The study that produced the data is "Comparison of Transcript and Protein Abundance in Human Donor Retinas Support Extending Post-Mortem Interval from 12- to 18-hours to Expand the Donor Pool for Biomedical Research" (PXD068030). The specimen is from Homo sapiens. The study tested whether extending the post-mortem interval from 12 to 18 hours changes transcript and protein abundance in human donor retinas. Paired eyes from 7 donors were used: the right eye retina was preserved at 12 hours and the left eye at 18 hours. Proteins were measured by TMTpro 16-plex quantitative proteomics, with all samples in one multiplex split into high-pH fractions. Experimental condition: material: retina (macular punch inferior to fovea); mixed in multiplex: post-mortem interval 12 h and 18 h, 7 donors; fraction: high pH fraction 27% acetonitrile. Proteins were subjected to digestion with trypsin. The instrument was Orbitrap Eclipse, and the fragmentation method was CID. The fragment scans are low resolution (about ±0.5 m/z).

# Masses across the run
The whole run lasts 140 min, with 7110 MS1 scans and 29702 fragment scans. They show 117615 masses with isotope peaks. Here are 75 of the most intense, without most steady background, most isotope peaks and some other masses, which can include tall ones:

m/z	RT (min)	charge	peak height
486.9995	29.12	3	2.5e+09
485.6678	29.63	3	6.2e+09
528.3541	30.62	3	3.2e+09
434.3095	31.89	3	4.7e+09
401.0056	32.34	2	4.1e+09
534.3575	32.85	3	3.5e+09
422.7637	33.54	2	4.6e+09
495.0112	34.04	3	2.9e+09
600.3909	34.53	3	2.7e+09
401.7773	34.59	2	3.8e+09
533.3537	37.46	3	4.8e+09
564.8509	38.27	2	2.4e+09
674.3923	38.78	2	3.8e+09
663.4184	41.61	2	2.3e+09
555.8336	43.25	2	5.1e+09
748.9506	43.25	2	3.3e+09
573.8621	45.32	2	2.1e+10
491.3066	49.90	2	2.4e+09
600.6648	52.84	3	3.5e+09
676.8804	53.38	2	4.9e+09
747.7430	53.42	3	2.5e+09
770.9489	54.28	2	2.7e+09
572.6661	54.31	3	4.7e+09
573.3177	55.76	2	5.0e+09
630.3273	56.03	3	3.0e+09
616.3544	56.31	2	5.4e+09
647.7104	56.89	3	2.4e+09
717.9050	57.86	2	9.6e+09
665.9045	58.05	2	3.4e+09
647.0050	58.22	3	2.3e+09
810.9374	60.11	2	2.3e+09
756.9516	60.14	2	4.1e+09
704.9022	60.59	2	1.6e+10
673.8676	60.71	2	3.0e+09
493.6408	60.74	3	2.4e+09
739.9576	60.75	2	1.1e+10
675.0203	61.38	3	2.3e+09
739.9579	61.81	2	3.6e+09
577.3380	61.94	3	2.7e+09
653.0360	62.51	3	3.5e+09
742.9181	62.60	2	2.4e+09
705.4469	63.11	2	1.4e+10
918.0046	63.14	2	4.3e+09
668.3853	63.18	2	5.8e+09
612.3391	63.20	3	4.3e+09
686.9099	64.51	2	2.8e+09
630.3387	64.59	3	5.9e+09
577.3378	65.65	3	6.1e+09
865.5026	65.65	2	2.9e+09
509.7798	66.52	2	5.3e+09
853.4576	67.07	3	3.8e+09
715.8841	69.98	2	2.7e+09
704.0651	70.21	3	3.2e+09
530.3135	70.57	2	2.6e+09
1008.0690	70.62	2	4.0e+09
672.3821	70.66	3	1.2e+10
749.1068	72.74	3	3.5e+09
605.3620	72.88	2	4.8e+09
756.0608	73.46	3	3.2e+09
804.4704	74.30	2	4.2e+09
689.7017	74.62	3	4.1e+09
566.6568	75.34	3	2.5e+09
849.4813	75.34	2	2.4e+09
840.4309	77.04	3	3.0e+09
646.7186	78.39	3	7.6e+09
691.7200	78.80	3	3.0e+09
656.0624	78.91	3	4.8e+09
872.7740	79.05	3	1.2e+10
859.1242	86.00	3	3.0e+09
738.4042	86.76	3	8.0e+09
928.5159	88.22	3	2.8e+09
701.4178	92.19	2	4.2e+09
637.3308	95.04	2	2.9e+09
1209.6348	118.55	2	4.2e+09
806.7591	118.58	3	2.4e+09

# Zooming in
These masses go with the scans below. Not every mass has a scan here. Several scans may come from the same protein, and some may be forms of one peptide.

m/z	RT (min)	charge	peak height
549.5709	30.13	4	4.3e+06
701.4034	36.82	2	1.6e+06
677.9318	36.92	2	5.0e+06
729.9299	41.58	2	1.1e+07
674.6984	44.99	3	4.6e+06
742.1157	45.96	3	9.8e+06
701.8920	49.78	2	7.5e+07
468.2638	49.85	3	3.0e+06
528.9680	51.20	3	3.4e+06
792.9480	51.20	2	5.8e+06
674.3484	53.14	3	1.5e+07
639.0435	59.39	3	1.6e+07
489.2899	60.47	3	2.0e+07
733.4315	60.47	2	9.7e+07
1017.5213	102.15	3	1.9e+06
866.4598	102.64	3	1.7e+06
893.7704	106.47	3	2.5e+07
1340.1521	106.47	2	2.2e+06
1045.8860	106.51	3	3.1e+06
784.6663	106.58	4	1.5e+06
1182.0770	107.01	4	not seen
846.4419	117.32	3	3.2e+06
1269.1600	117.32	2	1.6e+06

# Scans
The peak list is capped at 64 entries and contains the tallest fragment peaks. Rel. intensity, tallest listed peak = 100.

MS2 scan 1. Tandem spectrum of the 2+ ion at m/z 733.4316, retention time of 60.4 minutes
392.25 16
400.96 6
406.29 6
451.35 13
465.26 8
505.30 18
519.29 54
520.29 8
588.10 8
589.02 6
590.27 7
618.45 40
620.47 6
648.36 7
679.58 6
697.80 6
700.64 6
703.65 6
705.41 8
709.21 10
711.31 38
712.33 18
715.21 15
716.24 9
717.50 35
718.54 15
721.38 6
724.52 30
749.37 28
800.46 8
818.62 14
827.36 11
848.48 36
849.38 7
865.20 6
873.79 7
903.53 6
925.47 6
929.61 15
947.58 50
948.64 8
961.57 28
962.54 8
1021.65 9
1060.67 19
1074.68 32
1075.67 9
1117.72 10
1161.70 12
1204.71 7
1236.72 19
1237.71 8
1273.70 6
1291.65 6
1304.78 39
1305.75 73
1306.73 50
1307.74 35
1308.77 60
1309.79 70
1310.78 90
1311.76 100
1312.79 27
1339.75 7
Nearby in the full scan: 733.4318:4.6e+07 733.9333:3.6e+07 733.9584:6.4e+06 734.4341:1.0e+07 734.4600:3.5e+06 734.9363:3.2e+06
Identified fragments: {"406.29": "y(4)", "519.29": "y(5)", "648.36": "y(6)", "749.37": "y(7)", "848.48": "y(8)", "961.57": "y(9)", "1074.68": "y(10)", "392.25": "b(1)", "505.30": "b(2)", "618.45": "b(3)", "717.50": "b(4)", "818.62": "b(5)", "947.58": "b(6)", "1060.67": "b(7)", "1117.72": "b(8)", "1204.71": "b(9)", "1291.65": "b(10)", "800.46": "b(5)-H2O", "929.61": "b(6)-H2O", "1273.70": "b(10)-H2O", "724.52": "parent-H2O++", "520.29": "y(5) isotope", "718.54": "b(4) isotope", "849.38": "y(8) isotope", "948.64": "b(6) isotope", "962.54": "y(9) isotope", "1075.67": "y(10) isotope"}
Rank 1: (tmtpro)-SLLVTELGSSR
Chance of being right: 0.99
Also possible: -
Protein: Inositol monophosphatase 1 (IMPA1, P29218)

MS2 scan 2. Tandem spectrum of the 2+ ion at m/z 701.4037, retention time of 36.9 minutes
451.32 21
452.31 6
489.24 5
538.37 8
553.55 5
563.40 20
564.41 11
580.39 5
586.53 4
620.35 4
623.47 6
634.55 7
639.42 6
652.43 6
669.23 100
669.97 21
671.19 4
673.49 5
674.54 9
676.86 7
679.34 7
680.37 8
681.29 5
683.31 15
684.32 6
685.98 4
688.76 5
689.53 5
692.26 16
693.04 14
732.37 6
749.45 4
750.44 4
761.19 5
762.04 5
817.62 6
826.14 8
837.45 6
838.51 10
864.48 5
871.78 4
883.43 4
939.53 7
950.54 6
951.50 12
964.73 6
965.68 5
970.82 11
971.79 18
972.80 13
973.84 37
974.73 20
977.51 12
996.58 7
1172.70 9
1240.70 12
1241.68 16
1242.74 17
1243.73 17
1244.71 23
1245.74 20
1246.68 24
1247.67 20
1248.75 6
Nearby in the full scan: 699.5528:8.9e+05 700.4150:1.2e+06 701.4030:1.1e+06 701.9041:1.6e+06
Identified fragments: {"451.32": "y(1)", "538.37": "y(2)", "652.43": "y(3)", "838.51": "y(4)", "939.53": "y(5)", "864.48": "b(5)", "951.50": "b(6)", "634.55": "y(3)-H2O", "732.37": "b(4)-H2O", "692.26": "parent-H2O++", "452.31": "y(1) isotope"}
Rank 1: (tmtpro)-SATWNSK(tmtpro)
Chance of being right: 0.90
Also possible: -
Protein: Glutathione S-transferase Mu 5 (GSTM5, P46439)

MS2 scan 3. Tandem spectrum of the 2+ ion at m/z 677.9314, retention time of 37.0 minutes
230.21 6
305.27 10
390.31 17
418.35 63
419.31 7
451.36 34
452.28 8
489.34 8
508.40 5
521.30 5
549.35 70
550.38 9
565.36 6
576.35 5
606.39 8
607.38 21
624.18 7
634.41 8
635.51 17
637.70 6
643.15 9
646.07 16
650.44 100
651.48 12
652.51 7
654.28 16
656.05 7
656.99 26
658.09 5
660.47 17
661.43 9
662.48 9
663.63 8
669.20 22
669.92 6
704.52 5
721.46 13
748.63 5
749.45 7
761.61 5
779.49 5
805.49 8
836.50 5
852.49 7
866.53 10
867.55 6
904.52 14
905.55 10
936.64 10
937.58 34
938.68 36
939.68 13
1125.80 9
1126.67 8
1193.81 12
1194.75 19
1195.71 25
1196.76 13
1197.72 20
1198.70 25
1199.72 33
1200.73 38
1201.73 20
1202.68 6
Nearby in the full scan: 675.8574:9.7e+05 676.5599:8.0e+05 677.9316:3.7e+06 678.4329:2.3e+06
Identified fragments: {"451.36": "y(1)", "779.49": "y(4)", "866.53": "y(5)", "937.58": "y(6)", "418.35": "b(1)", "489.34": "b(2)", "576.35": "b(3)", "704.52": "b(4)", "904.52": "b(6)", "521.30": "y(2)-NH3", "634.41": "y(3)-NH3", "761.61": "y(4)-H2O", "390.31": "a(1) or y(4)++", "669.20": "parent-H2O++", "419.31": "b(1) isotope", "452.28": "y(1) isotope", "867.55": "y(5) isotope", "905.55": "b(6) isotope"}
Rank 1: (tmtpro)-IASQLSK(tmtpro)
Chance of being right: 0.60
Also possible: anything else, 0.40
Protein: Fibrous sheath-interacting protein 2 (FSIP2, Q5CZC0), if the peptide is right

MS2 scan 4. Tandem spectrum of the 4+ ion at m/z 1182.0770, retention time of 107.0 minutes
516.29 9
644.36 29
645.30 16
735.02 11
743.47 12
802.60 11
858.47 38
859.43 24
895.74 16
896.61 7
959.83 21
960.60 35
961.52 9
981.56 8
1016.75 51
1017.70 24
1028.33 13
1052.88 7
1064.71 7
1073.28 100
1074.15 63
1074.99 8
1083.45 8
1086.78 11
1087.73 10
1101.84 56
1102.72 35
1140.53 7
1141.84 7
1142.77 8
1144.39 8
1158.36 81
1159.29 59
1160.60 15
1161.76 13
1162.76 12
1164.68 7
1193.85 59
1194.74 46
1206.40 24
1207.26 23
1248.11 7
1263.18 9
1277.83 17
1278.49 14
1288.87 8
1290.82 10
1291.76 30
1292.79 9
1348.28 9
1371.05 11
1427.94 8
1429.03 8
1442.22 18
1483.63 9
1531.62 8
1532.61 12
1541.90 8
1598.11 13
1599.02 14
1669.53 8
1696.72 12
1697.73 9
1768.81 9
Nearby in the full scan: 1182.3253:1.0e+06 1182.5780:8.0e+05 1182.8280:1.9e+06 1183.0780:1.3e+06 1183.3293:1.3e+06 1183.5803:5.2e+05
Identified fragments: nothing assigned
Rank 1: no reliable match

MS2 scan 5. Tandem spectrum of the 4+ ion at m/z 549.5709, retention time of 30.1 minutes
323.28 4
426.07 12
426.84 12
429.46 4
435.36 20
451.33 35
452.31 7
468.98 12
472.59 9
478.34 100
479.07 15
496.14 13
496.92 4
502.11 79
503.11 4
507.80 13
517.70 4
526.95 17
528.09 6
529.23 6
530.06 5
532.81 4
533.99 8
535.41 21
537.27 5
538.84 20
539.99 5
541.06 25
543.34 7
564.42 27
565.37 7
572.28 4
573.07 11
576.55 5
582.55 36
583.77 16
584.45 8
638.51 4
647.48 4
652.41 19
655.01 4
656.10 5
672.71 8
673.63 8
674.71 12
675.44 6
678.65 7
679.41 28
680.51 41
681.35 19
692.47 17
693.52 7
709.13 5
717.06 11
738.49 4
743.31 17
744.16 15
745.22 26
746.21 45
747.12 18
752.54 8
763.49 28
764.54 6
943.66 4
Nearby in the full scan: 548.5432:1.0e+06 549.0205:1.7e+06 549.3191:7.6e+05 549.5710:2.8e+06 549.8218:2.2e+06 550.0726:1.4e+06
Identified fragments: {"451.33": "y(1)", "564.42": "y(2)", "692.47": "y(3)", "763.49": "y(4)", "572.28": "y(7)++", "672.71": "y(9)++", "526.95": "b(4)++", "652.41": "b(6)++", "717.06": "b(7)++", "478.34": "b(7)+++", "752.54": "b(8)++", "502.11": "b(8)+++", "582.55": "b(10)+++", "675.44": "y(3)-NH3", "452.31": "y(1) isotope", "565.37": "y(2) isotope", "693.52": "y(3) isotope", "764.54": "y(4) isotope"}
Rank 1: (tmtpro)-K(tmtpro)DAENHEAQLK(tmtpro)
Chance of being right: 0.99
Also possible: -
Protein: Nuclear migration protein nudC (NUDC, Q9Y266)

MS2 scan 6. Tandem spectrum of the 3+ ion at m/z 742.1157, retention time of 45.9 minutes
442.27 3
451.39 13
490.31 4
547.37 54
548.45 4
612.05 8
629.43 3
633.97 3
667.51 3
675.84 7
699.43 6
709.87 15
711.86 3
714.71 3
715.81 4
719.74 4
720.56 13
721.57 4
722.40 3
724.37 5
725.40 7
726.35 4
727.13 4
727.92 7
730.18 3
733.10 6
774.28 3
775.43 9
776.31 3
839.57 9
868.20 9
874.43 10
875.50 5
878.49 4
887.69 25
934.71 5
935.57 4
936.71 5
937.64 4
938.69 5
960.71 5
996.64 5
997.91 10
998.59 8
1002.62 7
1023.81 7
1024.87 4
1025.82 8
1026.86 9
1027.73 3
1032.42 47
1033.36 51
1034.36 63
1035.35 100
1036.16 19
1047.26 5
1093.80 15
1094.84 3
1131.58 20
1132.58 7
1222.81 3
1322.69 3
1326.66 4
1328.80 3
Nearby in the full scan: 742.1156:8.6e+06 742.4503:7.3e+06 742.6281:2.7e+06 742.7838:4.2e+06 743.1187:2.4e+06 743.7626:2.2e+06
Identified fragments: {"451.39": "y(1)", "1093.80": "y(4)", "1222.81": "y(5)", "839.57": "y(9)++", "868.20": "y(10)++", "490.31": "b(2)", "547.37": "b(3)", "775.43": "b(5)", "874.43": "b(6)", "1002.62": "b(7)", "1131.58": "b(8)", "887.69": "b(11)++", "548.45": "b(3) isotope", "776.31": "b(5) isotope", "875.50": "b(6) isotope", "1094.84": "y(4) isotope", "1132.58": "b(8) isotope"}
Rank 1: (tmtpro)-GQGPMVQEPLK(tmtpro)K(tmtpro)
Chance of being right: 0.99
Also possible: -
Protein: Microtubule-associated protein 6 (MAP6, Q96JE9)

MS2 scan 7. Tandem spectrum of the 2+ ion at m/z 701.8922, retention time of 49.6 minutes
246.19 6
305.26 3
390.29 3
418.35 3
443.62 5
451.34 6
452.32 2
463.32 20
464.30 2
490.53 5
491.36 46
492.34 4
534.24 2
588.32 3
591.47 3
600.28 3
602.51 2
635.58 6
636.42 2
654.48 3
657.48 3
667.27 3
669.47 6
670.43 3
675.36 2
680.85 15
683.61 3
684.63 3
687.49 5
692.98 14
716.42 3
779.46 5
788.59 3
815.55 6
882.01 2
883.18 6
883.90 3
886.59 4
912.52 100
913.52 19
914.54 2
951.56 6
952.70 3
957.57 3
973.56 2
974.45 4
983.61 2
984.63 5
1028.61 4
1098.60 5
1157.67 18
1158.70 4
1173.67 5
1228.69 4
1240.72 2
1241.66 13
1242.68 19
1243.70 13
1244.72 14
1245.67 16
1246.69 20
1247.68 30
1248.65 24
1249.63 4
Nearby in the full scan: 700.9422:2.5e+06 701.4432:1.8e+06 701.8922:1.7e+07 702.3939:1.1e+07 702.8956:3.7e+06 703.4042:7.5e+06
Identified fragments: {"246.19": "y(2)", "716.42": "y(7)", "912.52": "y(9)", "491.36": "b(1)", "687.49": "b(3)", "886.59": "b(5)", "957.57": "b(6)", "1028.61": "b(7)", "1157.67": "b(8)", "1228.69": "b(9)", "669.47": "b(3)-H2O", "463.32": "a(1)", "692.98": "parent-H2O++", "492.34": "b(1) isotope", "913.52": "y(9) isotope", "1158.70": "b(8) isotope"}
Rank 1: (tmtpro)-WPVQAAAEAR
Chance of being right: 0.99
Also possible: -
Protein: Microtubule-associated protein 6 (MAP6, Q96JE9)

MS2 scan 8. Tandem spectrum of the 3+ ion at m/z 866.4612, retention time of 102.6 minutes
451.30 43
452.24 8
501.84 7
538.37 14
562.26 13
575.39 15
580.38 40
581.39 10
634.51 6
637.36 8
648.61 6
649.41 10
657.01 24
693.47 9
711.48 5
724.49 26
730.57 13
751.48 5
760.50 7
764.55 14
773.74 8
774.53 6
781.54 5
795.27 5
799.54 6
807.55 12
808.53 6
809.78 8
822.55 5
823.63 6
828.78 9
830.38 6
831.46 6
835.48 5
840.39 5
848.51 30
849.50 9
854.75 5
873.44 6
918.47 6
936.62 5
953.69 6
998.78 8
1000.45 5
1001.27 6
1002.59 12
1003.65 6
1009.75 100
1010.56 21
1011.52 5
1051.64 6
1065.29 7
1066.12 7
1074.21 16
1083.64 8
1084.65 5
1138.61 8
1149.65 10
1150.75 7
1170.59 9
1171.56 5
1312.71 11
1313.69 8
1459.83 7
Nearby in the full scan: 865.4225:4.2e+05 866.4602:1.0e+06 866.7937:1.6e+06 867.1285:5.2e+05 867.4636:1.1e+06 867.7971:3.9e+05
Identified fragments: {"451.30": "y(1)", "580.38": "y(2)", "693.47": "y(3)", "807.55": "y(4)", "936.62": "y(5)", "1051.64": "y(6)", "1138.61": "y(7)", "760.50": "b(4)", "873.44": "b(5)", "1002.59": "b(6)", "1149.65": "b(7)", "575.39": "b(7)++", "1312.71": "b(8)", "657.01": "b(8)++", "1459.83": "b(9)", "730.57": "b(9)++", "773.74": "b(10)++", "1009.75": "b(14)++", "1074.21": "b(15)++", "918.47": "y(5)-H2O", "822.55": "b(11)-H2O++", "452.24": "y(1) isotope", "581.39": "y(2) isotope", "808.53": "y(4) isotope", "1003.65": "b(6) isotope", "1150.75": "b(7) isotope", "1313.69": "b(8) isotope"}
Rank 1: (tmtpro)-LVDQIEFYFSDENLEK(tmtpro)
Chance of being right: 0.99
Also possible: -
Protein: La-related protein 6 (LARP6, Q9BRS8)

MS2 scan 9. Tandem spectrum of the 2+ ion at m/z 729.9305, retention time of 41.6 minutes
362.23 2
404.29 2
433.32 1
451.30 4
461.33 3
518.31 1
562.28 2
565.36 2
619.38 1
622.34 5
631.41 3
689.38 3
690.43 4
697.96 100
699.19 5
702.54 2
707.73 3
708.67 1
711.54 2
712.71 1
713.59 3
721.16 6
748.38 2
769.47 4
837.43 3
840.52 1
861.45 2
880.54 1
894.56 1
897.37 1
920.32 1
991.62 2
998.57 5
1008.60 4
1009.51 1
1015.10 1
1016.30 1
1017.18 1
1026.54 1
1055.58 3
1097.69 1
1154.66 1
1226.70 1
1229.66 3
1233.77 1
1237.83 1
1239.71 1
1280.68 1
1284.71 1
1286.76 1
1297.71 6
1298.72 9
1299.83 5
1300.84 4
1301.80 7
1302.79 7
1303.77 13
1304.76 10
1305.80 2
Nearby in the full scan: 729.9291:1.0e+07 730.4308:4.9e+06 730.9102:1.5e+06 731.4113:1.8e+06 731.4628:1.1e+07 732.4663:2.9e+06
Identified fragments: {"451.30": "y(1)", "622.34": "y(3)", "769.47": "y(4)", "998.57": "y(6)", "362.23": "b(1)", "461.33": "b(2)", "690.43": "b(4)", "837.43": "b(5)", "894.56": "b(6)", "1008.60": "b(7)", "721.16": "parent-H2O++", "1009.51": "b(7) isotope"}
Rank 1: (tmtpro)-GVTQFGNK(tmtpro)
Chance of being right: 0.90
Also possible: -
Protein: Cleavage and polyadenylation specificity factor subunit 5 (NUDT21, O43809)

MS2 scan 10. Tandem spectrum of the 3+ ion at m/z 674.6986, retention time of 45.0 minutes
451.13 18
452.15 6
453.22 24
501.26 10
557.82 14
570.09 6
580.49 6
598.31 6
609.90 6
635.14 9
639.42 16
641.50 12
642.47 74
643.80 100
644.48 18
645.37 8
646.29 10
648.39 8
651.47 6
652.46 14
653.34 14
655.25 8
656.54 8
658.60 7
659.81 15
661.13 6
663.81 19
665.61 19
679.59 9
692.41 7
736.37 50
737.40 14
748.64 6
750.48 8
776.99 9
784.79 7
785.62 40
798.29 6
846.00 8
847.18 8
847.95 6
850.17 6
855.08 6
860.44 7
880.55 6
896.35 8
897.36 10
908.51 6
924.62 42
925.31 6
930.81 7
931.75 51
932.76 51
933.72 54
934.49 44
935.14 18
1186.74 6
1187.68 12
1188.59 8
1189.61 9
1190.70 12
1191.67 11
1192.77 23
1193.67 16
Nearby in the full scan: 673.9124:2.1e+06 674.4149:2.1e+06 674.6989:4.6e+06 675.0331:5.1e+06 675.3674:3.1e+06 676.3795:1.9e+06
Identified fragments: {"453.22": "y(3)", "736.37": "y(6)", "908.51": "y(8)", "451.13": "b(2)++", "501.26": "b(3)++", "557.82": "b(4)++", "679.59": "b(7)++", "785.62": "b(9)++", "924.62": "b(11)++"}
Rank 1: (tmtpro)-K(tmtpro)YTLGDAPDYDR
Chance of being right: 0.99
Also possible: -
Protein: Glutathione S-transferase Mu 5 (GSTM5, P46439)

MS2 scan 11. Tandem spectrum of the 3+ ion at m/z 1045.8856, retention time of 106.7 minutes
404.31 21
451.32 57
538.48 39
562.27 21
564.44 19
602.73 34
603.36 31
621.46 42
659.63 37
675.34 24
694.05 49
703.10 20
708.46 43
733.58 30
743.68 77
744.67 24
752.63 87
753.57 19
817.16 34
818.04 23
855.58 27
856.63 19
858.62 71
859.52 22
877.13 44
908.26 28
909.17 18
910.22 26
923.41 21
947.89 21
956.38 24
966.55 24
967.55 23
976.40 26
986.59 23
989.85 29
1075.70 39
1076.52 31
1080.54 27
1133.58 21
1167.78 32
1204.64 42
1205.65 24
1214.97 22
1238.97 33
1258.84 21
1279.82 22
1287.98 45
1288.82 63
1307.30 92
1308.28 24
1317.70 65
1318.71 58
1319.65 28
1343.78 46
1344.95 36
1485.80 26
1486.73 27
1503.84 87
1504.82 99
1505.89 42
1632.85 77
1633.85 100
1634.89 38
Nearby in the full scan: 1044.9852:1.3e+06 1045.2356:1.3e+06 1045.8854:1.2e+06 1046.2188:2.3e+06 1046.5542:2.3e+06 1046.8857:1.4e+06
Identified fragments: {"451.32": "y(1)", "564.44": "y(2)", "621.46": "y(3)", "708.46": "y(4)", "855.58": "y(5)", "986.59": "y(6)", "1133.58": "y(7)", "1319.65": "y(9)", "910.22": "y(14)++", "1080.54": "y(17)++", "733.58": "b(4)", "976.40": "b(6)", "1317.70": "b(9)", "703.10": "b(10)++", "1075.70": "b(17)++", "1214.97": "b(19)++", "752.63": "y(11)++ or b(11)++", "817.16": "y(12)++ or b(12)++", "966.55": "y(15)++ or b(15)++", "1204.64": "y(8) or b(8)", "1485.80": "b(11)-H2O or y(11)-H2O", "1503.84": "y(11) or b(11)", "1632.85": "y(12) or b(12)", "856.63": "y(5) isotope", "1318.71": "b(9) isotope"}
Rank 1: (tmtpro)-TDLVQDVEISVEPSDAFMFSGLK(tmtpro)
Chance of being right: 0.99
Also possible: -
Protein: Trafficking protein particle complex subunit 11 (TRAPPC11, Q7Z392)

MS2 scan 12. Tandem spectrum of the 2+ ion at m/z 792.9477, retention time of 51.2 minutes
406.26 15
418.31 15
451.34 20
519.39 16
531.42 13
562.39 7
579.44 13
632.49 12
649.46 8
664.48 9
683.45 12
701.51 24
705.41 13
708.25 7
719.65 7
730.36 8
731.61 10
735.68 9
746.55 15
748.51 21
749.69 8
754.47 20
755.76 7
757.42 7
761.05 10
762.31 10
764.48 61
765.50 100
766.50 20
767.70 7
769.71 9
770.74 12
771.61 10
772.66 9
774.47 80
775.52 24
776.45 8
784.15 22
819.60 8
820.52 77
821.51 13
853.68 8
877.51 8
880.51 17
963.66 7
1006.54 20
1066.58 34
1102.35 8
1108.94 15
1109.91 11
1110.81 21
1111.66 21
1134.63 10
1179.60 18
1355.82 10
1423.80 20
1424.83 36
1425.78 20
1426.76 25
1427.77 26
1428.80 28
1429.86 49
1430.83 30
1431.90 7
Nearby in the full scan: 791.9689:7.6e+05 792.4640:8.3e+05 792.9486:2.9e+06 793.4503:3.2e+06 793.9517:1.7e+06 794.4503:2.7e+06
Identified fragments: {"451.34": "y(1)", "579.44": "y(2)", "708.25": "y(3)", "765.50": "y(4)", "880.51": "y(5)", "1066.58": "y(6)", "1179.60": "y(7)", "406.26": "b(1)", "519.39": "b(2)", "705.41": "b(3)", "820.52": "b(4)", "877.51": "b(5)", "1006.54": "b(6)", "1134.63": "b(7)", "562.39": "y(2)-NH3", "784.15": "parent-H2O++", "766.50": "y(4) isotope", "821.51": "b(4) isotope"}
Rank 1: (tmtpro)-TIWDGEQK(tmtpro)
Chance of being right: 0.99
Also possible: -
Protein: Homeobox protein SIX6 (SIX6, O95475) (or a close relative)

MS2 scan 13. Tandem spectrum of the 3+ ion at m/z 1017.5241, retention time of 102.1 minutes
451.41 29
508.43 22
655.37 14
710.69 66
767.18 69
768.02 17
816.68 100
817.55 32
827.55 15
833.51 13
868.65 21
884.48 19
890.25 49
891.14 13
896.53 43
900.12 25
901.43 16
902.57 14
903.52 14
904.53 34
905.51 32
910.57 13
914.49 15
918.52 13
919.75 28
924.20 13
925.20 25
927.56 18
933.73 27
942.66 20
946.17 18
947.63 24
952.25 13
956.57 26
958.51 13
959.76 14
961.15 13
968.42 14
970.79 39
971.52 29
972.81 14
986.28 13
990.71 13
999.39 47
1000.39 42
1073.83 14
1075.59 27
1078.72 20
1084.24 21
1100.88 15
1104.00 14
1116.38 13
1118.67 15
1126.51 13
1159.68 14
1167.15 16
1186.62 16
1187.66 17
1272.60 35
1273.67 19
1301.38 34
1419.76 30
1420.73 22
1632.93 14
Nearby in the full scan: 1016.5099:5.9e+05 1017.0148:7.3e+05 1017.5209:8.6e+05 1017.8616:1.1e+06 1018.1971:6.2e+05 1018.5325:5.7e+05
Identified fragments: {"451.41": "y(1)", "508.43": "y(2)", "655.37": "y(3)", "827.55": "y(5)", "999.39": "y(7)", "1272.60": "y(9)", "833.51": "b(5)", "904.53": "b(6)", "1118.67": "b(8)", "710.69": "b(11)++", "767.18": "b(12)++", "890.25": "b(14)++", "933.73": "b(15)++", "816.68": "y(12)++ or b(13)++", "1419.76": "y(10) or b(11)", "1273.67": "y(9) isotope"}
Rank 1: (tmtpro)-DAQTLALTDEGLVFSWGDGDFGK(tmtpro)
Chance of being right: 0.99
Also possible: -
Protein: E3 ubiquitin-protein ligase HERC2 (HERC2, O95714)

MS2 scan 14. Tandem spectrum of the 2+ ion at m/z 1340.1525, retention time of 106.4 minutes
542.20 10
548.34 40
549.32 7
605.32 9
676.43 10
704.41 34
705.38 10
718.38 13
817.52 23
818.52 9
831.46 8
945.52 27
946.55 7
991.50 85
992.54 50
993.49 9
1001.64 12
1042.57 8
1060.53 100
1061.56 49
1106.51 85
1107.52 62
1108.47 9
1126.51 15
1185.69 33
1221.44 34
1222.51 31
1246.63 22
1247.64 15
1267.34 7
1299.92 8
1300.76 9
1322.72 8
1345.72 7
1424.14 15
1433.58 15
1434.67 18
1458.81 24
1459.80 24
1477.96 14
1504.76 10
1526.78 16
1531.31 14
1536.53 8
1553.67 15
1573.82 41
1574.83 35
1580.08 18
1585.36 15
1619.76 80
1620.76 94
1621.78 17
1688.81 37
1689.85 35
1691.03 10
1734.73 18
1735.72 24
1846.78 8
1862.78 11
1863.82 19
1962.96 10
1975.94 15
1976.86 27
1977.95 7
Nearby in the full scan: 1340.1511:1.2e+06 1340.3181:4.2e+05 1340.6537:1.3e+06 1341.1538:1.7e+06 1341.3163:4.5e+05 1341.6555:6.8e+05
Identified fragments: {"718.38": "y(5)", "831.46": "y(6)", "991.50": "y(7)", "1106.51": "y(8)", "1221.44": "y(9)", "1433.58": "y(11)", "1619.76": "y(12)", "1734.73": "y(13)", "1862.78": "y(14)", "1975.94": "y(15)", "548.34": "b(2)", "605.32": "b(3)", "704.41": "b(4)", "817.52": "b(5)", "945.52": "b(6)", "1060.53": "b(7)", "1246.63": "b(8)", "1345.72": "b(9)", "1458.81": "b(10)", "1573.82": "b(11)", "1688.81": "b(12)", "1042.57": "b(7)-H2O", "676.43": "a(4)", "549.32": "b(2) isotope", "705.38": "b(4) isotope", "818.52": "b(5) isotope", "946.55": "b(6) isotope", "992.54": "y(7) isotope", "1061.56": "b(7) isotope", "1107.52": "y(8) isotope", "1222.51": "y(9) isotope", "1247.64": "b(8) isotope", "1459.80": "b(10) isotope", "1574.83": "b(11) isotope", "1620.76": "y(12) isotope", "1689.85": "b(12) isotope", "1735.72": "y(13) isotope"}
Rank 1: (tmtpro)-QDGVLQDWVIDDC(cam)IGNWWR
Chance of being right: 0.99
Also possible: -
Protein: Cleavage and polyadenylation specificity factor subunit 5 (NUDT21, O43809)

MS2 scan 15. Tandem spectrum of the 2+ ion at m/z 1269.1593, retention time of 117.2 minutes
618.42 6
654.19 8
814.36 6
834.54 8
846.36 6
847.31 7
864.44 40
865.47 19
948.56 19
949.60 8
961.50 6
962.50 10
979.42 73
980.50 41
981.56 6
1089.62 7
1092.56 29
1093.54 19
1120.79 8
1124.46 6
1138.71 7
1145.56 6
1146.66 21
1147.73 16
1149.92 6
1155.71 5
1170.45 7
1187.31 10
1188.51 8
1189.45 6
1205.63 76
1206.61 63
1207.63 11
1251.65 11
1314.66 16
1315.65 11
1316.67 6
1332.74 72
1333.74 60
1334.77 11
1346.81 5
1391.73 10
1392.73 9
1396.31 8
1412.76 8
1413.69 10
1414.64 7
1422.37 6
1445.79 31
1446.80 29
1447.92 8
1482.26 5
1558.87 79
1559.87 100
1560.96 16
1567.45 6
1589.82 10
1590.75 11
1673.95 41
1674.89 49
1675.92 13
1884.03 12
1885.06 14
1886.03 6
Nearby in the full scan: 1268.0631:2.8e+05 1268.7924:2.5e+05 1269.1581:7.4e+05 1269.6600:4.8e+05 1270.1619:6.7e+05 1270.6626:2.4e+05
Identified fragments: {"654.19": "y(6)", "864.44": "y(8)", "979.42": "y(9)", "1092.56": "y(10)", "1205.63": "y(11)", "1391.73": "y(12)", "1589.82": "y(14)", "618.42": "b(3)", "834.54": "b(5)", "948.56": "b(6)", "1146.66": "b(8)", "1332.74": "b(9)", "1445.79": "b(10)", "1558.87": "b(11)", "1673.95": "b(12)", "1884.03": "b(14)", "846.36": "y(8)-H2O", "847.31": "y(8)-NH3", "961.50": "y(9)-H2O", "962.50": "y(9)-NH3", "1314.66": "b(9)-H2O", "865.47": "y(8) isotope", "949.60": "b(6) isotope", "980.50": "y(9) isotope", "1093.54": "y(10) isotope", "1147.73": "b(8) isotope", "1206.61": "y(11) isotope", "1333.74": "b(9) isotope", "1392.73": "y(12) isotope", "1446.80": "b(10) isotope", "1590.75": "y(14) isotope", "1674.89": "b(12) isotope", "1885.06": "b(14) isotope"}
Rank 1: (tmtpro)-SILTDNPTWIIDPIDGTTNF
Chance of being right: 0.90
Also possible: -
Protein: Inositol monophosphatase 1 (IMPA1, P29218)

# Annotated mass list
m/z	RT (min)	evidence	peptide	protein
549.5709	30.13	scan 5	(tmtpro)-K(tmtpro)DAENHEAQLK(tmtpro)	NUDC
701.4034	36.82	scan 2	(tmtpro)-SATWNSK(tmtpro)	GSTM5
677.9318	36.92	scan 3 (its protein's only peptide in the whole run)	(tmtpro)-IASQLSK(tmtpro) (uncertain)	FSIP2, if the peptide is right (rests on one peptide)
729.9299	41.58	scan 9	(tmtpro)-GVTQFGNK(tmtpro)	NUDT21
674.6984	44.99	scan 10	(tmtpro)-K(tmtpro)YTLGDAPDYDR	GSTM5
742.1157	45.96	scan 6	(tmtpro)-GQGPMVQEPLK(tmtpro)K(tmtpro)	MAP6
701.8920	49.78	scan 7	(tmtpro)-WPVQAAAEAR	MAP6
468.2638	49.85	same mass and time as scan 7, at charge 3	(tmtpro)-WPVQAAAEAR	MAP6
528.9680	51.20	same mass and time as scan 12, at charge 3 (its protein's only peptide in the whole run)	(tmtpro)-TIWDGEQK(tmtpro)	SIX6 (or a close relative) (rests on one peptide)
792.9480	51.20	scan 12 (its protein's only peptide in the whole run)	(tmtpro)-TIWDGEQK(tmtpro)	SIX6 (or a close relative) (rests on one peptide)
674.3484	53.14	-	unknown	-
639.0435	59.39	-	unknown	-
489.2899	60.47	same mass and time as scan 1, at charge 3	(tmtpro)-SLLVTELGSSR	IMPA1
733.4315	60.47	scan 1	(tmtpro)-SLLVTELGSSR	IMPA1
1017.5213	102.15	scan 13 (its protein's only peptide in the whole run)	(tmtpro)-DAQTLALTDEGLVFSWGDGDFGK(tmtpro)	HERC2 (rests on one peptide)
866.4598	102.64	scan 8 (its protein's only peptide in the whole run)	(tmtpro)-LVDQIEFYFSDENLEK(tmtpro)	LARP6 (rests on one peptide)
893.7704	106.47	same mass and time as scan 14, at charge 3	(tmtpro)-QDGVLQDWVIDDC(cam)IGNWWR	NUDT21
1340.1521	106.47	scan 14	(tmtpro)-QDGVLQDWVIDDC(cam)IGNWWR	NUDT21
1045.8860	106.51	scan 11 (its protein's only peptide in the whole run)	(tmtpro)-TDLVQDVEISVEPSDAFMFSGLK(tmtpro)	TRAPPC11 (rests on one peptide)
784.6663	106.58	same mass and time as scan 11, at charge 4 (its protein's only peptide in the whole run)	(tmtpro)-TDLVQDVEISVEPSDAFMFSGLK(tmtpro)	TRAPPC11 (rests on one peptide)
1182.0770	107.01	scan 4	unknown	-
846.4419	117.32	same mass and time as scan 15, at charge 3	(tmtpro)-SILTDNPTWIIDPIDGTTNF	IMPA1
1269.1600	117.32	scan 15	(tmtpro)-SILTDNPTWIIDPIDGTTNF	IMPA1

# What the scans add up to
- Scans 1 and 15: 2 peptides of Inositol monophosphatase 1 (IMPA1, P29218). These scans cover residues 79-98 and 157-167 of its 277 residues.
- Scans 2 and 10: 2 peptides of Glutathione S-transferase Mu 5 (GSTM5, P46439). These scans cover residues 32-43 and 212-218 of its 218 residues.
- Scans 6 and 7: 2 peptides of Microtubule-associated protein 6 (MAP6, Q96JE9). These scans cover residues 204-213 and 473-484 of its 813 residues.
- Scans 9 and 14: 2 peptides of Cleavage and polyadenylation specificity factor subunit 5 (NUDT21, O43809). These scans cover residues 16-23 and 132-150 of its 227 residues.